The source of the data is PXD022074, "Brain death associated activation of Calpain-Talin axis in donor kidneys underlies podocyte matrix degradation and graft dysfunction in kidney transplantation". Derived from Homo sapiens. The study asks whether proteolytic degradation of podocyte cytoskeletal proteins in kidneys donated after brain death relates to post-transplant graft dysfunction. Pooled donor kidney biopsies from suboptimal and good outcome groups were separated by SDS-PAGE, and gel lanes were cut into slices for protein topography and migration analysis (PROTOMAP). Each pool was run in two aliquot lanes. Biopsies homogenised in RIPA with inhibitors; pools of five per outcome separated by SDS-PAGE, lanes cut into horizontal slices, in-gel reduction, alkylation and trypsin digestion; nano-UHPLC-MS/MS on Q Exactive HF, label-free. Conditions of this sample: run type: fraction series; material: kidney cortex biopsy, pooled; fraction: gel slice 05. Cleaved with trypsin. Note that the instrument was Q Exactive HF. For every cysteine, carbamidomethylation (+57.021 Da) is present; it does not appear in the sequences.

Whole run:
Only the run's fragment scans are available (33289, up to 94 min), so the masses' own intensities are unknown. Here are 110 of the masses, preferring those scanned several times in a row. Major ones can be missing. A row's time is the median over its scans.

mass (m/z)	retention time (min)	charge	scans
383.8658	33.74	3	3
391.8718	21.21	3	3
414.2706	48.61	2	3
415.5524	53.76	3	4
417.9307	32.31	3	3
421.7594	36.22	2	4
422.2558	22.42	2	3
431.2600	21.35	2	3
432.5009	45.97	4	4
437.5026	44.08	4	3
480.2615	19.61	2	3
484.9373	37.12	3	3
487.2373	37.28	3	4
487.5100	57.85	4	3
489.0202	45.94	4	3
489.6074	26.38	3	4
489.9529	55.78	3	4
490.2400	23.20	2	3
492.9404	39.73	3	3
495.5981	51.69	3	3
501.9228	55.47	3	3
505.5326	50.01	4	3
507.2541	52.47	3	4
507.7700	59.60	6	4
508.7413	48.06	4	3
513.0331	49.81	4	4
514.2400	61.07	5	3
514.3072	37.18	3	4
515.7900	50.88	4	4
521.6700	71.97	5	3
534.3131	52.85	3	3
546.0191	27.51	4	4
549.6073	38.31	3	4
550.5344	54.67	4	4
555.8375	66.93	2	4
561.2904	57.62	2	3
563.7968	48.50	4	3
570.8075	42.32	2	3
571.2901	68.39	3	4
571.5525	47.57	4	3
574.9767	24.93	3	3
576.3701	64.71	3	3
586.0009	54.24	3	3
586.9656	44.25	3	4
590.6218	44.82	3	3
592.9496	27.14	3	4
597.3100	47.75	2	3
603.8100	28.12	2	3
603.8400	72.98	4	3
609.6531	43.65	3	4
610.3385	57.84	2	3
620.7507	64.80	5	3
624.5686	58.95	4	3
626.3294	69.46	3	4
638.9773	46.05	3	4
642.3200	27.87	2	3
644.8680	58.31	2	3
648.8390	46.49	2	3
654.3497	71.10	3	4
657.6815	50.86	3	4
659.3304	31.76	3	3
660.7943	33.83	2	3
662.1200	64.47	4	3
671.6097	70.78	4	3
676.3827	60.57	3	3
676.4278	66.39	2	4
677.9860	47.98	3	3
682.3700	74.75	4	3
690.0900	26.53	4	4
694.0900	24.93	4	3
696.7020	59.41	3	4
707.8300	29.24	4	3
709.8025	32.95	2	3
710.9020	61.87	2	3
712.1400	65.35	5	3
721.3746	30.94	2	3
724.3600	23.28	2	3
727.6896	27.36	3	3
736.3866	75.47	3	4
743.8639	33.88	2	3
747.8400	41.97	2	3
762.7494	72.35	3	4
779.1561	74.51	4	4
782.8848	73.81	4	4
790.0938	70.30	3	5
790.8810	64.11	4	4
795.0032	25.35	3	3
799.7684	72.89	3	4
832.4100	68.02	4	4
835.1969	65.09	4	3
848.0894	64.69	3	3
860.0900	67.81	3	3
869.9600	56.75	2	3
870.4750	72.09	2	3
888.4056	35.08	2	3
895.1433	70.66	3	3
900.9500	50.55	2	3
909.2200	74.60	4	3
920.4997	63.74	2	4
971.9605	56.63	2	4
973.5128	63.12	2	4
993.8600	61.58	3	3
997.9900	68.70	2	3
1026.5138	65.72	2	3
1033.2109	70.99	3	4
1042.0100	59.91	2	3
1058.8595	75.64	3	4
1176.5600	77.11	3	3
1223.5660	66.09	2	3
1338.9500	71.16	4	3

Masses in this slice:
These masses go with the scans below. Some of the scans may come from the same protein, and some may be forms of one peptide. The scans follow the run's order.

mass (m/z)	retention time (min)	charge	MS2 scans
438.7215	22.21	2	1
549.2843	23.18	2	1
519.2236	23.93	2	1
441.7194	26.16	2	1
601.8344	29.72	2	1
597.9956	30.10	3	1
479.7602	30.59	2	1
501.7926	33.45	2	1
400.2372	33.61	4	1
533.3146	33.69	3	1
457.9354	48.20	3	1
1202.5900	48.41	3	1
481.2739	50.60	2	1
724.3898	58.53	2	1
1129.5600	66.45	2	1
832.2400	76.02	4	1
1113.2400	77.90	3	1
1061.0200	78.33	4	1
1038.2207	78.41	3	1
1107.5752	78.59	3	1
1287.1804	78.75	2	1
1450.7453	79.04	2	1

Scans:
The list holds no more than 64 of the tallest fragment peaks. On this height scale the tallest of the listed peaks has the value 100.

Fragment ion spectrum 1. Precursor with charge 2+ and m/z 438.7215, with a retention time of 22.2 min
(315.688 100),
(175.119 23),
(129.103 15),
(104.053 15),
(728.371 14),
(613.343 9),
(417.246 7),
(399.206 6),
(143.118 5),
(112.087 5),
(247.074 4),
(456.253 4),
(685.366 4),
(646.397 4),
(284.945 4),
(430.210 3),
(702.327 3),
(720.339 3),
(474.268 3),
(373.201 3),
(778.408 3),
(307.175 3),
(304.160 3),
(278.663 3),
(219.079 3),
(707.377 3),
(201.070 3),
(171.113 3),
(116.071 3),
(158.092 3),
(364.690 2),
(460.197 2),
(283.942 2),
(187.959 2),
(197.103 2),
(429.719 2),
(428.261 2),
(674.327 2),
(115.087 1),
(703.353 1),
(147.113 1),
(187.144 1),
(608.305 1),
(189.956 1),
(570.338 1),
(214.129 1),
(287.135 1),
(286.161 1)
Sequence: MDGRLER [very high]
Protein: von Willebrand factor A domain-containing protein 8 (VWA8, A3KMH1)
Ions assigned:
  104.053 imm. M
  112.087 imm. R-NH3
  158.092 y_1-NH3
  175.119 y_1
  214.129 internal GR
  219.079 a_2
  247.074 b_2
  278.663 y_4-NH3²⁺
  287.135 y_2-NH3
  304.160 y_2
  307.175 y_5-NH3²⁺
  315.688 y_5²⁺
  364.690 y_6-NH3²⁺
  373.201 y_6²⁺
  417.246 y_3
  429.719 parent-H2O²⁺
  430.210 parent-NH3²⁺
  460.197 b_4
  613.343 y_5-NH3
  674.327 a_6
  702.327 b_6
  728.371 y_6-NH3

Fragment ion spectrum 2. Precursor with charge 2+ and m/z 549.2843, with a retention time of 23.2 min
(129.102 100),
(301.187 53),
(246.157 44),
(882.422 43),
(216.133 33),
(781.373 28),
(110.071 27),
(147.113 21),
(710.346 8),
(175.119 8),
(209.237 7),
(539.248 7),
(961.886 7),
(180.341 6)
Sequence: SKTATFTDAR [very high]
Protein: ATP-binding cassette sub-family C member 4 (ABCC4, O15439)
Ions assigned:
  175.119 y_1
  216.133 b_2
  246.157 y_2
  301.187 internal KTA
  710.346 y_6
  781.373 y_7
  882.422 y_8

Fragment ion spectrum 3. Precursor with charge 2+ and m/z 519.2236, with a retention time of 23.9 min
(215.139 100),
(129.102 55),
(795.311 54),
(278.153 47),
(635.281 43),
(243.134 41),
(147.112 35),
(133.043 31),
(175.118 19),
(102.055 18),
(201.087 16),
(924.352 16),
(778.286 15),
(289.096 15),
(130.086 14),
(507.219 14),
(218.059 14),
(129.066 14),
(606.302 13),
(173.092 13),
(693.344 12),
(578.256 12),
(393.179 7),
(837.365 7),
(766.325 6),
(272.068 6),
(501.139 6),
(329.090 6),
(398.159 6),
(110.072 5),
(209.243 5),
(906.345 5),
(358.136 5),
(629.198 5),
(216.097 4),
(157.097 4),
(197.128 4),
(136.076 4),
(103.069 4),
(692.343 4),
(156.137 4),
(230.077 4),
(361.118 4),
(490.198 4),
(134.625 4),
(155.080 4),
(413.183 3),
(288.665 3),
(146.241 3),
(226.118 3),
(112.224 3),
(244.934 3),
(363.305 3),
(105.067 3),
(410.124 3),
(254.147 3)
Sequence: LECGANDMK [very high]
Protein: Uromodulin (UMOD, P07911)
Ions assigned:
  102.055 imm. E
  129.066 internal GA
  129.102 y_1-H2O
  130.086 y_1-NH3
  133.043 imm. C(cam)
  147.112 y_1
  215.139 a_2
  218.059 internal CG
  230.077 internal ND
  243.134 b_2
  278.153 y_2
  289.096 internal CGA
  358.136 internal GAND
  361.118 internal NDM
  393.179 y_3
  398.159 y_7²⁺
  490.198 y_4-NH3
  507.219 y_4
  578.256 y_5
  635.281 y_6
  778.286 y_7-NH3
  795.311 y_7
  906.345 y_8-H2O
  924.352 y_8

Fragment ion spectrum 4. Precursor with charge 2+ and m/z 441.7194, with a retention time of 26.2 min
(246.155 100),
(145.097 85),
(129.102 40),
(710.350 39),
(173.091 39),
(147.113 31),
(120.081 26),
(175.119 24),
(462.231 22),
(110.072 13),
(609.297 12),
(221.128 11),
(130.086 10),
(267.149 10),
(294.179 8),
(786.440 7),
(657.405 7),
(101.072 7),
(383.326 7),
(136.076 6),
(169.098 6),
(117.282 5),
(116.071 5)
Compared with scan 2, the neutral mass is about 215.13 Da lighter. Shared peaks include that scan's y_1, y_2 and y_6.
Sequence: TATFTDAR [very high]
Protein: ATP-binding cassette sub-family C member 4 (ABCC4, O15439)
Ions assigned:
  120.081 imm. F
  145.097 a_2
  173.091 b_2
  175.119 y_1
  246.155 y_2
  462.231 y_4
  609.297 y_5
  710.350 y_6

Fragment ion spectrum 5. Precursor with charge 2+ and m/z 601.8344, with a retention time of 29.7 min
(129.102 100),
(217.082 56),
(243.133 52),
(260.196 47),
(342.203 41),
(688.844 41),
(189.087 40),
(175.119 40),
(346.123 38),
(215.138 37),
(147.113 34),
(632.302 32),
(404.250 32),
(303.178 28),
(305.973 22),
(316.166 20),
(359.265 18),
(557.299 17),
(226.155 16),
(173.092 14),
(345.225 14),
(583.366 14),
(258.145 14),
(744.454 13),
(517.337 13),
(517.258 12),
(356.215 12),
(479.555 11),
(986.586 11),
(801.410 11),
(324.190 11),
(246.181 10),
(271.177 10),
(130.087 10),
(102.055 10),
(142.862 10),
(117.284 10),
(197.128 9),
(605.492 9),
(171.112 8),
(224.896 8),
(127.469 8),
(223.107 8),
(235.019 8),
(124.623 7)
Sequence: SEEIQVIKEK [very high]
Protein: von Willebrand factor A domain-containing protein 8 (VWA8, A3KMH1)
Ions assigned:
  102.055 imm. E
  129.102 y_1-H2O
  130.087 y_1-NH3
  147.113 y_1
  189.087 a_2
  217.082 b_2
  258.145 y_2-H2O
  346.123 b_3
  404.250 y_3
  517.337 y_4
  744.454 y_6
  986.586 y_8

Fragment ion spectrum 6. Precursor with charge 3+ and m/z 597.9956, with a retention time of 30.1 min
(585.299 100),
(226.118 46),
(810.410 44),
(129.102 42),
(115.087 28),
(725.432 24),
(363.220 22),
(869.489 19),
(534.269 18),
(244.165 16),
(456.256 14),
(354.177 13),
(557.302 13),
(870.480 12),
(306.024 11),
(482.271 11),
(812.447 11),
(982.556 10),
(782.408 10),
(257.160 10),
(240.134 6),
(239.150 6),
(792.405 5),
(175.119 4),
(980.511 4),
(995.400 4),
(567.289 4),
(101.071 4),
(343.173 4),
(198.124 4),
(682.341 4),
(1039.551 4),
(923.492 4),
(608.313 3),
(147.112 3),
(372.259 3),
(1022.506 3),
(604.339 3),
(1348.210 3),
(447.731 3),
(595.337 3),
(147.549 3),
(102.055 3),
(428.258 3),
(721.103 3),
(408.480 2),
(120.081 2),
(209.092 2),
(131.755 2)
Sequence: RGELEPQLGSPQQKPK [very high]
Protein: von Willebrand factor A domain-containing protein 8 (VWA8, A3KMH1)
Ions assigned:
  101.071 imm. Q
  102.055 imm. E
  129.102 y_1-H2O
  147.112 y_1
  198.124 internal PQ-CO
  226.118 internal PQ
  244.165 y_2
  257.160 internal QK
  343.173 b_3
  354.177 internal PQQ
  363.220 y_6²⁺
  372.259 y_3
  428.258 a_4
  456.256 b_4
  482.271 internal PQQK
  534.269 b_10²⁺
  557.302 a_5
  567.289 b_5-H2O
  585.299 b_5
  595.337 y_11-H2O²⁺
  604.339 y_11²⁺
  682.341 b_6
  725.432 y_6
  792.405 b_7-H2O
  810.410 b_7
  812.447 y_7
  869.489 y_8
  923.492 b_8
  980.511 b_9
  982.556 y_9

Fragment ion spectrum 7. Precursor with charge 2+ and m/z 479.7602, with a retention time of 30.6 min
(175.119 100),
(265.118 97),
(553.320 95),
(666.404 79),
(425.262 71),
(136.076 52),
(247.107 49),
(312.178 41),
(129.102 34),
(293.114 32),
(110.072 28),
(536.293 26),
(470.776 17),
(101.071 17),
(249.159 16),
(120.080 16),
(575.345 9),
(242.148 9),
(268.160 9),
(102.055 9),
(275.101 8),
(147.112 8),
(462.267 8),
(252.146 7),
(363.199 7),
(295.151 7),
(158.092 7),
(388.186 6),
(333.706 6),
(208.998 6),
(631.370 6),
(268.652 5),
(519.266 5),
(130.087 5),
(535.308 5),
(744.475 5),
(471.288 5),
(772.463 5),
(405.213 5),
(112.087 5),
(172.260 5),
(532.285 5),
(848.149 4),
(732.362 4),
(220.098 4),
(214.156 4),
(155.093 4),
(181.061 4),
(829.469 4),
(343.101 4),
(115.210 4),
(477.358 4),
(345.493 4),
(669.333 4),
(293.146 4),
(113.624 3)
Sequence: EYIQLHR [very high]
Protein: von Willebrand factor A domain-containing protein 8 (VWA8, A3KMH1)
Ions assigned:
  101.071 imm. Q
  102.055 a_1
  110.072 imm. H
  112.087 imm. R-NH3
  136.076 imm. Y
  158.092 y_1-NH3
  175.119 y_1
  214.156 internal IQ-CO
  242.148 internal IQ
  265.118 a_2
  268.652 y_4-NH3²⁺
  275.101 b_2-H2O
  293.114 b_2
  295.151 y_2-NH3
  312.178 y_2
  333.706 y_5²⁺
  388.186 b_3-H2O
  405.213 internal YIQ
  425.262 y_3
  535.308 y_4-H2O
  536.293 y_4-NH3
  553.320 y_4
  666.404 y_5
  829.469 y_6

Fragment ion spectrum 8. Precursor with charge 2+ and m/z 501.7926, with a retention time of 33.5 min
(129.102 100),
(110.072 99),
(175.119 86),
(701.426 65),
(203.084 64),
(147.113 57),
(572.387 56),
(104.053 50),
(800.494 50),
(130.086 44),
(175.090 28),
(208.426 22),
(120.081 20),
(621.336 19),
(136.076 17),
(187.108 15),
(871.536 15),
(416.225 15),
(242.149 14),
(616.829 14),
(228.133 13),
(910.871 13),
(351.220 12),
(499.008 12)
Sequence: MAVEGVLKR [very high]
Protein: von Willebrand factor A domain-containing protein 8 (VWA8, A3KMH1)
Ions assigned:
  104.053 imm. M
  175.090 a_2
  175.119 y_1
  203.084 b_2
  351.220 y_6²⁺
  572.387 y_5
  701.426 y_6
  800.494 y_7
  871.536 y_8

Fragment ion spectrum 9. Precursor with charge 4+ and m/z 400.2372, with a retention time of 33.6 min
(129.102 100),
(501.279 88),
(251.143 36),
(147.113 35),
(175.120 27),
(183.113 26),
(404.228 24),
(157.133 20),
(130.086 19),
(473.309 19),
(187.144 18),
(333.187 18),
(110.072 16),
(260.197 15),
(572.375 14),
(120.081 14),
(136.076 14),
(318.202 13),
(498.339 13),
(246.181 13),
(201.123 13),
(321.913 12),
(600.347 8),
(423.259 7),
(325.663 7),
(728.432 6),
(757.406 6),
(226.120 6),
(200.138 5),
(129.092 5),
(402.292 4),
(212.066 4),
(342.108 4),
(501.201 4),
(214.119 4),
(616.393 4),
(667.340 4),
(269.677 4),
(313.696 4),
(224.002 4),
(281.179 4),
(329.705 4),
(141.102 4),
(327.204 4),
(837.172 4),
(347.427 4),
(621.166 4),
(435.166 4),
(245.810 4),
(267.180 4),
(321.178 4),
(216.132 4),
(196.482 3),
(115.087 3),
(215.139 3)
Sequence: IADKEVTIKVPAGTR [very high]
Protein: von Willebrand factor A domain-containing protein 8 (VWA8, A3KMH1)
Ions assigned:
  157.133 a_2
  175.120 y_1
  226.120 internal PAG
  251.143 y_5²⁺
  281.179 y_8³⁺
  333.187 y_3
  404.228 y_4
  501.279 y_5
  600.347 y_6
  728.432 y_7
  757.406 b_7

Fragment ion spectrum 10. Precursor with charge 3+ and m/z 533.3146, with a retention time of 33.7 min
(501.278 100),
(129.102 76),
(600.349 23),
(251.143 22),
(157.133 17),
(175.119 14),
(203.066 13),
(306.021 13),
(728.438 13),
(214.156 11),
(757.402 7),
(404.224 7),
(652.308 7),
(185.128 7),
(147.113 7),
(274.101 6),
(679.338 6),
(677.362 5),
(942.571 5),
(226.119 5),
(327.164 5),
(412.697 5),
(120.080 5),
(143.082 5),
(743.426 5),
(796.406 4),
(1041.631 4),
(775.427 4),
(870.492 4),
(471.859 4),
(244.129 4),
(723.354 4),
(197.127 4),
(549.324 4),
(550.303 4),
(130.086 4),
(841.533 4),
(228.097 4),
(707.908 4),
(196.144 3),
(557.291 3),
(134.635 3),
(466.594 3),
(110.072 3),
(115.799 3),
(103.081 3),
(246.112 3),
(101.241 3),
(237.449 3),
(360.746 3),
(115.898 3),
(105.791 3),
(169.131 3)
Same neutral mass as scan 9, at another charge and at about the same time. Shared peaks include that scan's b_7, y_1, y_4, y_5, y_5²⁺, y_6 and y_7.
Sequence: IADKEVTIKVPAGTR [very high]
Protein: von Willebrand factor A domain-containing protein 8 (VWA8, A3KMH1)
Ions assigned:
  157.133 a_2
  169.131 internal VP-CO
  175.119 y_1
  185.128 b_2
  197.127 internal VP
  226.119 internal PAG
  244.129 internal DK
  251.143 y_5²⁺
  327.164 internal PAGT
  404.224 y_4
  501.278 y_5
  549.324 b_10²⁺
  557.291 b_5
  600.349 y_6
  728.438 y_7
  757.402 b_7
  841.533 y_8
  870.492 b_8
  942.571 y_9
  1041.631 y_10

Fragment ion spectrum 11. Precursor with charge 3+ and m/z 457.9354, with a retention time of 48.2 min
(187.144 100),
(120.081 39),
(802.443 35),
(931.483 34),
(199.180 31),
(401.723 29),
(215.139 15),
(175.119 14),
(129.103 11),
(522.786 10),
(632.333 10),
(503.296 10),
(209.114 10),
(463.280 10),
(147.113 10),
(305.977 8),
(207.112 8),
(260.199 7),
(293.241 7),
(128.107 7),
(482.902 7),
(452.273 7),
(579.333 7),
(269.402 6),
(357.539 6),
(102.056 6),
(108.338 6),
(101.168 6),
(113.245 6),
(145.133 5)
Sequence: TLILEGLEKAER [very high]
Protein: von Willebrand factor A domain-containing protein 8 (VWA8, A3KMH1)
Ions assigned:
  102.056 imm. E
  175.119 y_1
  187.144 a_2
  215.139 b_2
  401.723 y_7²⁺
  503.296 y_4
  522.786 y_9²⁺
  579.333 y_10²⁺
  632.333 y_5
  802.443 y_7
  931.483 y_8

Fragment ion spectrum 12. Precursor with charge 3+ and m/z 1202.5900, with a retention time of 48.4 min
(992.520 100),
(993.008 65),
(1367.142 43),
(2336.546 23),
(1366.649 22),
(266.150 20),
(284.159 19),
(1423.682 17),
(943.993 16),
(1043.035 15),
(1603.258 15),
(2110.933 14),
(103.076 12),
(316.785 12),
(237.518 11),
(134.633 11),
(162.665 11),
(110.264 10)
Sequence: ITSVSTGNLCTEEQ(+0.98)TPPPRPEAYPIPTQTYTR [low]; else ITSVSTGN(+0.98)LCTEEQTPPPRPEAYPIPTQTYTR [very low]
Positional isomers that this scan does not fully resolve.
Protein: Afadin (AFDN, P55196), if the peptide is right
Ions assigned (top candidate):
  284.159 b_3-H2O
  943.993 y_16²⁺
  992.520 y_17²⁺
  1043.035 y_18²⁺
  1367.142 y_23²⁺
  1423.682 y_24²⁺
  1603.258 y_28²⁺

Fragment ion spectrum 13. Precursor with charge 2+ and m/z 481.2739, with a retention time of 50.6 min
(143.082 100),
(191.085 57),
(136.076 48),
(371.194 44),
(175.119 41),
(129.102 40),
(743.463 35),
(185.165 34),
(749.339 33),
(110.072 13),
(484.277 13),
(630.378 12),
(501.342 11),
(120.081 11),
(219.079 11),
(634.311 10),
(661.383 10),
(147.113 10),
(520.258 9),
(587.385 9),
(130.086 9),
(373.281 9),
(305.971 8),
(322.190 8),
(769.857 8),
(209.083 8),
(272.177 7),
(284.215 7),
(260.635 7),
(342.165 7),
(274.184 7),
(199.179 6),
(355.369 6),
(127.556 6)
Sequence: SMIEQLIK [very high]
Protein: Proteasome adapter and scaffold protein ECM29 (ECPAS, Q5VYK3)
Ions assigned:
  129.102 y_1-H2O
  130.086 y_1-NH3
  147.113 y_1
  191.085 a_2
  219.079 b_2
  371.194 internal IEQ
  373.281 y_3
  484.277 internal IEQL
  501.342 y_4
  630.378 y_5
  743.463 y_6

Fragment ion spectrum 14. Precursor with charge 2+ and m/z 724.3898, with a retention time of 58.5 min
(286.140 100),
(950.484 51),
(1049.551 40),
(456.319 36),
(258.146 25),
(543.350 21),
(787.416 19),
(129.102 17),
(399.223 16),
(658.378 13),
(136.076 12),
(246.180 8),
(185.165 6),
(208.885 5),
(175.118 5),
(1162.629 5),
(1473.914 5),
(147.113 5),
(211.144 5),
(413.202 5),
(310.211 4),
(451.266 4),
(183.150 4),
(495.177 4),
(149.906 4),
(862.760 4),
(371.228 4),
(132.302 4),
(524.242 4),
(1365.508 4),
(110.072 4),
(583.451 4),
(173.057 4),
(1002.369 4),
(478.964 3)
Sequence: DGLIVYEDSPLVK [very high]
Protein: von Willebrand factor A domain-containing protein 8 (VWA8, A3KMH1)
Ions assigned:
  129.102 y_1-H2O
  136.076 imm. Y
  147.113 y_1
  173.057 b_2
  183.150 internal PL-CO
  211.144 internal PL
  246.180 y_2
  258.146 a_3
  286.140 b_3
  310.211 internal PLV
  371.228 a_4
  399.223 b_4
  413.202 internal DSPL
  456.319 y_4
  543.350 y_5
  658.378 y_6
  787.416 y_7
  950.484 y_8
  1049.551 y_9
  1162.629 y_10

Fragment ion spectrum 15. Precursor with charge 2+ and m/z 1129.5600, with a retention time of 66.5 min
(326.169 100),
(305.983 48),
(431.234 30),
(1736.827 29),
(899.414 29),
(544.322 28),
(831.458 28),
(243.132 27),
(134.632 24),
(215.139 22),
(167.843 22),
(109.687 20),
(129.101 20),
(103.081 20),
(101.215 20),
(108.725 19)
Sequence: ELTLPEQTFM(+15.99)GYWTIGQAR as its M+1 isotope [low]
Protein: von Willebrand factor A domain-containing protein 8 (VWA8, A3KMH1), if the peptide is right
Ions assigned:
  215.139 a_2
  243.132 b_2
  326.169 b_3-H2O
  431.234 y_4
  544.322 y_5
  831.458 y_7

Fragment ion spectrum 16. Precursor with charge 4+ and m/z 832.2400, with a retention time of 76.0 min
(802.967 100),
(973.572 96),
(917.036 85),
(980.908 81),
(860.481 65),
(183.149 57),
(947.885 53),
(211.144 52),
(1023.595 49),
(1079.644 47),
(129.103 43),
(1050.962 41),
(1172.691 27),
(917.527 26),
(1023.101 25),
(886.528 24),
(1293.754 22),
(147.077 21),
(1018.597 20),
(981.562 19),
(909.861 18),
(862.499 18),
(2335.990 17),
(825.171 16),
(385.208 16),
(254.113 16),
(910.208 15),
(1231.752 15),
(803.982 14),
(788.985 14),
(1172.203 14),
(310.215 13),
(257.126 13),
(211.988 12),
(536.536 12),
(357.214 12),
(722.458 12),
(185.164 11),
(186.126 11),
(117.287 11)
Sequence: SSPLVNAALEGKLVLLDGIHRVNAGTLAVLQR as its M+1 isotope [moderate]; else SSPLVN(+0.98)AALEGKLVLLDGIHRVNAGTLAVLQR [very low]
The 1 Da shift has two readings: isotope or deamidation.
Protein: von Willebrand factor A domain-containing protein 8 (VWA8, A3KMH1)
Ions assigned (top candidate):
  147.077 a_2
  183.149 internal PL-CO
  211.144 internal PL
  254.113 b_3-H2O
  257.126 internal NAA
  310.215 internal PLV
  357.214 a_4
  385.208 b_4
  802.967 y_15²⁺
  860.481 y_16²⁺
  862.499 y_24³⁺
  909.861 y_26³⁺
  917.036 y_17²⁺
  947.885 y_27³⁺
  973.572 y_18²⁺
  980.908 y_28³⁺
  1018.597 y_29³⁺
  1023.101 y_19²⁺
  1023.595 y_19²⁺ isotope
  1050.962 y_30³⁺
  1079.644 y_20²⁺
  1172.203 y_22²⁺

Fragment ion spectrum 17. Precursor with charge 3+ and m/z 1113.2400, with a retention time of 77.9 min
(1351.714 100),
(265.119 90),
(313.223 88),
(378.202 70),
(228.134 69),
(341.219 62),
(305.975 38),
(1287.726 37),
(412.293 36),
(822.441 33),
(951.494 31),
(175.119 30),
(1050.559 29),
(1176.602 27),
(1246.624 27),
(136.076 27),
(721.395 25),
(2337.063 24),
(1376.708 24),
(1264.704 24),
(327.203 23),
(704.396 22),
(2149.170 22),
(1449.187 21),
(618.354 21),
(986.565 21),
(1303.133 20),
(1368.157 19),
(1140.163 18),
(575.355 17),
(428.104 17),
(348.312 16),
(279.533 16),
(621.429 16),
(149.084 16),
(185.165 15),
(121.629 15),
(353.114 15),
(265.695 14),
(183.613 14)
Sequence: GLGLVYELGNEQDQQELVSTLVETLM(+15.99)TGKR as its M+1 isotope [high]
Protein: Proteasome adapter and scaffold protein ECM29 (ECPAS, Q5VYK3)
Ions assigned:
  136.076 imm. Y
  175.119 y_1
  228.134 b_3
  313.223 a_4
  341.219 b_4
  721.395 y_6
  822.441 y_7
  951.494 y_8
  986.565 y_9-CH4SO
  1050.559 y_9
  1246.624 y_22²⁺
  1264.704 y_11
  1287.726 y_12-CH4SO
  1351.714 y_12
  1449.187 y_25²⁺

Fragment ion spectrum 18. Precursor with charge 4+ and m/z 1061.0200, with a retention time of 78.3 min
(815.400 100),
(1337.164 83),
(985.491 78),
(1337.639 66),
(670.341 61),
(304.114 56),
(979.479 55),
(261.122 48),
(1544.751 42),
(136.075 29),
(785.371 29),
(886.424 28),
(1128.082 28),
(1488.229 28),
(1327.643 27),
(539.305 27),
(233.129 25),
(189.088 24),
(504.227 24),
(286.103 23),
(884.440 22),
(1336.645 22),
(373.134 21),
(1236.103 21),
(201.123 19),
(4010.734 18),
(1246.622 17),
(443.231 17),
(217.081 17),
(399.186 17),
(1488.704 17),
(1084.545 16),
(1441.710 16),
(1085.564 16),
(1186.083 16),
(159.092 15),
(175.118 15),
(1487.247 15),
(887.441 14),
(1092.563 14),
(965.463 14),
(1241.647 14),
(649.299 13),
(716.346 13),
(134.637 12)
Sequence: SESLSPYTTWLSTISDTDALLAEWDKSGVVTVDMGGHIR as its M+3 isotope [high]
Protein: von Willebrand factor A domain-containing protein 8 (VWA8, A3KMH1)
Ions assigned:
  136.075 imm. Y
  159.092 imm. W
  175.118 y_1
  189.088 a_2
  201.123 internal SL
  217.081 b_2
  233.129 y_4-NH3²⁺
  261.122 internal PY
  286.103 b_3-H2O
  304.114 b_3
  399.186 b_4-H2O
  443.231 y_13³⁺
  504.227 b_5
  539.305 y_5
  649.299 internal PYTTW
  670.341 y_6
  785.371 y_7
  884.440 y_8
  985.491 y_9
  1084.545 y_10
  1327.643 y_25-H2O²⁺
  1336.645 y_25²⁺
  1487.247 y_28²⁺

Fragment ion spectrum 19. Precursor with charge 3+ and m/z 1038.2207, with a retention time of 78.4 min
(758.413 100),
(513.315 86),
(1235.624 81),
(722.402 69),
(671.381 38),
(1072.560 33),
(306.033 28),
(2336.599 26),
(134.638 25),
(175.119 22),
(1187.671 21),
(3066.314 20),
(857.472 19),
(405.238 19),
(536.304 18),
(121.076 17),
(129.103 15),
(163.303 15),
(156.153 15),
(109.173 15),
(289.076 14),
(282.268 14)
Sequence: FRQIEVLTTVANAFSSLYSQVSGTPLQR [high]
Protein: Protein ITPRID2 (ITPRID2, P28290)
Ions assigned:
  175.119 y_1
  513.315 y_4
  536.304 b_9-NH3²⁺
  671.381 y_6
  722.402 b_13²⁺
  758.413 y_7
  857.472 y_8
  1072.560 y_10
  1187.671 b_10
  1235.624 y_11

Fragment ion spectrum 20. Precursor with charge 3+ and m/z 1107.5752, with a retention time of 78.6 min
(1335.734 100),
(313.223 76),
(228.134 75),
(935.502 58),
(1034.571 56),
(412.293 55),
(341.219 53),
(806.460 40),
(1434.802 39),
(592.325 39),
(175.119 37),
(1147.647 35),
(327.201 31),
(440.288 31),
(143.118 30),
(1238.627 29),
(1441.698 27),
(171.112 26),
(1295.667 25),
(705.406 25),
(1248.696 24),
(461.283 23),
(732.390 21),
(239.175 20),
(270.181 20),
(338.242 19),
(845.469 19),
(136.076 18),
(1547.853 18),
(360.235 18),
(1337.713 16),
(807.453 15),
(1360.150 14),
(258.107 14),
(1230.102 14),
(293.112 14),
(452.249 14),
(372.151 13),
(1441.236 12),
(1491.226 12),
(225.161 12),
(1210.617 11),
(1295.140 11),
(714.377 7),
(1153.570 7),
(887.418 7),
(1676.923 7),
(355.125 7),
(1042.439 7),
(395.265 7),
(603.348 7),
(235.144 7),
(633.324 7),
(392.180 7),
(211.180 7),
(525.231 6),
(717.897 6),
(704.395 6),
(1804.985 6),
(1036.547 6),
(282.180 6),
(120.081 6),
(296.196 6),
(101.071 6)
Sequence: GLGLVYELGNEQDQQELVSTLVETLMTGKR [very high]
Protein: Proteasome adapter and scaffold protein ECM29 (ECPAS, Q5VYK3)
Ions assigned:
  101.071 imm. Q
  136.076 imm. Y
  143.118 a_2
  171.112 b_2
  175.119 y_1
  228.134 b_3
  258.107 internal EQ
  270.181 internal GLV
  293.112 internal YE
  313.223 a_4
  341.219 b_4
  360.235 y_3
  372.151 internal NEQ
  392.180 internal VYE
  412.293 a_5
  440.288 b_5
  461.283 y_4
  592.325 y_5
  603.348 b_6
  704.395 a_7
  705.406 y_6
  714.377 b_7-H2O
  717.897 y_13²⁺
  732.390 b_7
  806.460 y_7
  845.469 b_8
  935.502 y_8
  1034.571 y_9
  1147.647 y_10
  1230.102 y_22-NH3²⁺
  1238.627 y_22²⁺
  1248.696 y_11
  1295.140 y_23²⁺
  1335.734 y_12
  1434.802 y_13
  1441.236 y_25²⁺
  1547.853 y_14
  1676.923 y_15
  1804.985 y_16

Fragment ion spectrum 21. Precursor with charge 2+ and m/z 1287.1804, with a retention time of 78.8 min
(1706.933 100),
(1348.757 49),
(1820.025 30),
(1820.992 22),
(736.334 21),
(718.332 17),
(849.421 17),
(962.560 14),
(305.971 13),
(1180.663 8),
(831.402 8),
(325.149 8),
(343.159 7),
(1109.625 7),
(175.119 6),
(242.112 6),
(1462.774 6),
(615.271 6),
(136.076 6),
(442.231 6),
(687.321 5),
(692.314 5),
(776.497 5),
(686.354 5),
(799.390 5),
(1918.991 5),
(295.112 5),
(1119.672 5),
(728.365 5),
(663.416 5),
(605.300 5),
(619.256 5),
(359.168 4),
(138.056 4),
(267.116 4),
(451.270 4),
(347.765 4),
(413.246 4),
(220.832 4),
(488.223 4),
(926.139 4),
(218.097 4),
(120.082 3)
Sequence: YMTGTTVLPFNPAAFGEIVLYLR [very high]
Protein: Proteasome adapter and scaffold protein ECM29 (ECPAS, Q5VYK3)
Ions assigned:
  120.082 imm. F
  136.076 imm. Y
  175.119 y_1
  267.116 a_2
  295.112 b_2
  359.168 internal PFN
  451.270 y_3
  663.416 y_5
  736.334 b_7-H2O
  776.497 y_6
  849.421 b_8-H2O
  962.560 y_8
  1109.625 y_9
  1180.663 y_10
  1348.757 y_12
  1706.933 y_15
  1820.025 y_16

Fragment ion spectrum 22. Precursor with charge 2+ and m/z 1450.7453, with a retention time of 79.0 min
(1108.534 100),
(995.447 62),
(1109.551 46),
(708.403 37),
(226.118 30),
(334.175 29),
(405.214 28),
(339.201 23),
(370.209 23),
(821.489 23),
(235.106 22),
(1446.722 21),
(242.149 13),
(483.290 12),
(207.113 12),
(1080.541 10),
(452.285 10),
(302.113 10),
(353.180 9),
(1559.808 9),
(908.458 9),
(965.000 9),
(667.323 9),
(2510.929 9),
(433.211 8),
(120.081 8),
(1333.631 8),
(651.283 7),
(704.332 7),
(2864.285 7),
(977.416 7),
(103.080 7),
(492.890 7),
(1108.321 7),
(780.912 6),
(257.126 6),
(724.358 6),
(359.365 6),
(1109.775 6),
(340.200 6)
Sequence: SFVAMDTKDIPQILQQIFTSTMLSSV [high]
Protein: von Willebrand factor A domain-containing protein 8 (VWA8, A3KMH1)
Ions assigned:
  120.081 imm. F
  207.113 a_2
  226.118 internal PQ
  235.106 b_2
  242.149 internal QI
  257.126 internal QQ
  334.175 b_3
  339.201 internal IPQ
  370.209 internal LQQ
  405.214 b_4
  433.211 internal STML
  452.285 internal IPQI
  483.290 internal QILQ
  651.283 b_6
  708.403 internal PQILQQ
  724.358 y_7
  908.458 b_16²⁺
  965.000 b_17²⁺
  995.447 b_9
  1080.541 b_19-NH3²⁺
  1108.534 b_10
  1333.631 b_12
  1446.722 b_13
  1559.808 b_14

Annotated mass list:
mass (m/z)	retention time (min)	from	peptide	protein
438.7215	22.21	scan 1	MDGRLER	VWA8
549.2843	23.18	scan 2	SKTATFTDAR	ABCC4
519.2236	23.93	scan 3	LECGANDMK	UMOD
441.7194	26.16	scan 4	TATFTDAR	ABCC4
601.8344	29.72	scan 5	SEEIQVIKEK	VWA8
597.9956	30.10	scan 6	RGELEPQLGSPQQKPK	VWA8
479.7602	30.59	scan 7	EYIQLHR	VWA8
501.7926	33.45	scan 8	MAVEGVLKR	VWA8
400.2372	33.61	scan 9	IADKEVTIKVPAGTR	VWA8
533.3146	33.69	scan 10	IADKEVTIKVPAGTR	VWA8
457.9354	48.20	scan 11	TLILEGLEKAER	VWA8
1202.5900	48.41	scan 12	ITSVSTGNLCTEEQ(+0.98)TPPPRPEAYPIPTQTYTR (only a guess)	AFDN, if the peptide is right
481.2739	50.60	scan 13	SMIEQLIK	ECPAS
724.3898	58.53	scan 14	DGLIVYEDSPLVK	VWA8
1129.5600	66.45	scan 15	ELTLPEQTFM(+15.99)GYWTIGQAR as its M+1 isotope (uncertain)	VWA8, if the peptide is right
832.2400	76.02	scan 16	SSPLVNAALEGKLVLLDGIHRVNAGTLAVLQR as its M+1 isotope (uncertain)	VWA8
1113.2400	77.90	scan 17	GLGLVYELGNEQDQQELVSTLVETLM(+15.99)TGKR as its M+1 isotope	ECPAS
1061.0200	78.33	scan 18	SESLSPYTTWLSTISDTDALLAEWDKSGVVTVDMGGHIR as its M+3 isotope	VWA8
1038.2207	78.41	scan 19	FRQIEVLTTVANAFSSLYSQVSGTPLQR	ITPRID2
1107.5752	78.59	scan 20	GLGLVYELGNEQDQQELVSTLVETLMTGKR	ECPAS
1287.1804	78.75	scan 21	YMTGTTVLPFNPAAFGEIVLYLR	ECPAS
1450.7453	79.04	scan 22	SFVAMDTKDIPQILQQIFTSTMLSSV	VWA8

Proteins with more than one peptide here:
- Scans 1, 5, 6, 7, 8, 9, 10, 11, 14, 16, 18 and 22: 11 peptides of von Willebrand factor A domain-containing protein 8 (VWA8, A3KMH1). These scans cover residues 172-183, 353-361, 396-410, 498-529, 614-623, 803-809, 824-836, 1471-1509, 1698-1713, 1731-1737 and 1880-1905 of its 1905 residues. Scan 15 may belong here too.
- Scans 2 and 4: 2 peptides of ATP-binding cassette sub-family C member 4 (ABCC4, O15439). These scans cover residues 263-272 of its 1325 residues.
- Scans 13, 17, 20 and 21: 3 peptides of Proteasome adapter and scaffold protein ECM29 (ECPAS, Q5VYK3). These scans cover residues 578-600, 731-738 and 1008-1037 of its 1845 residues.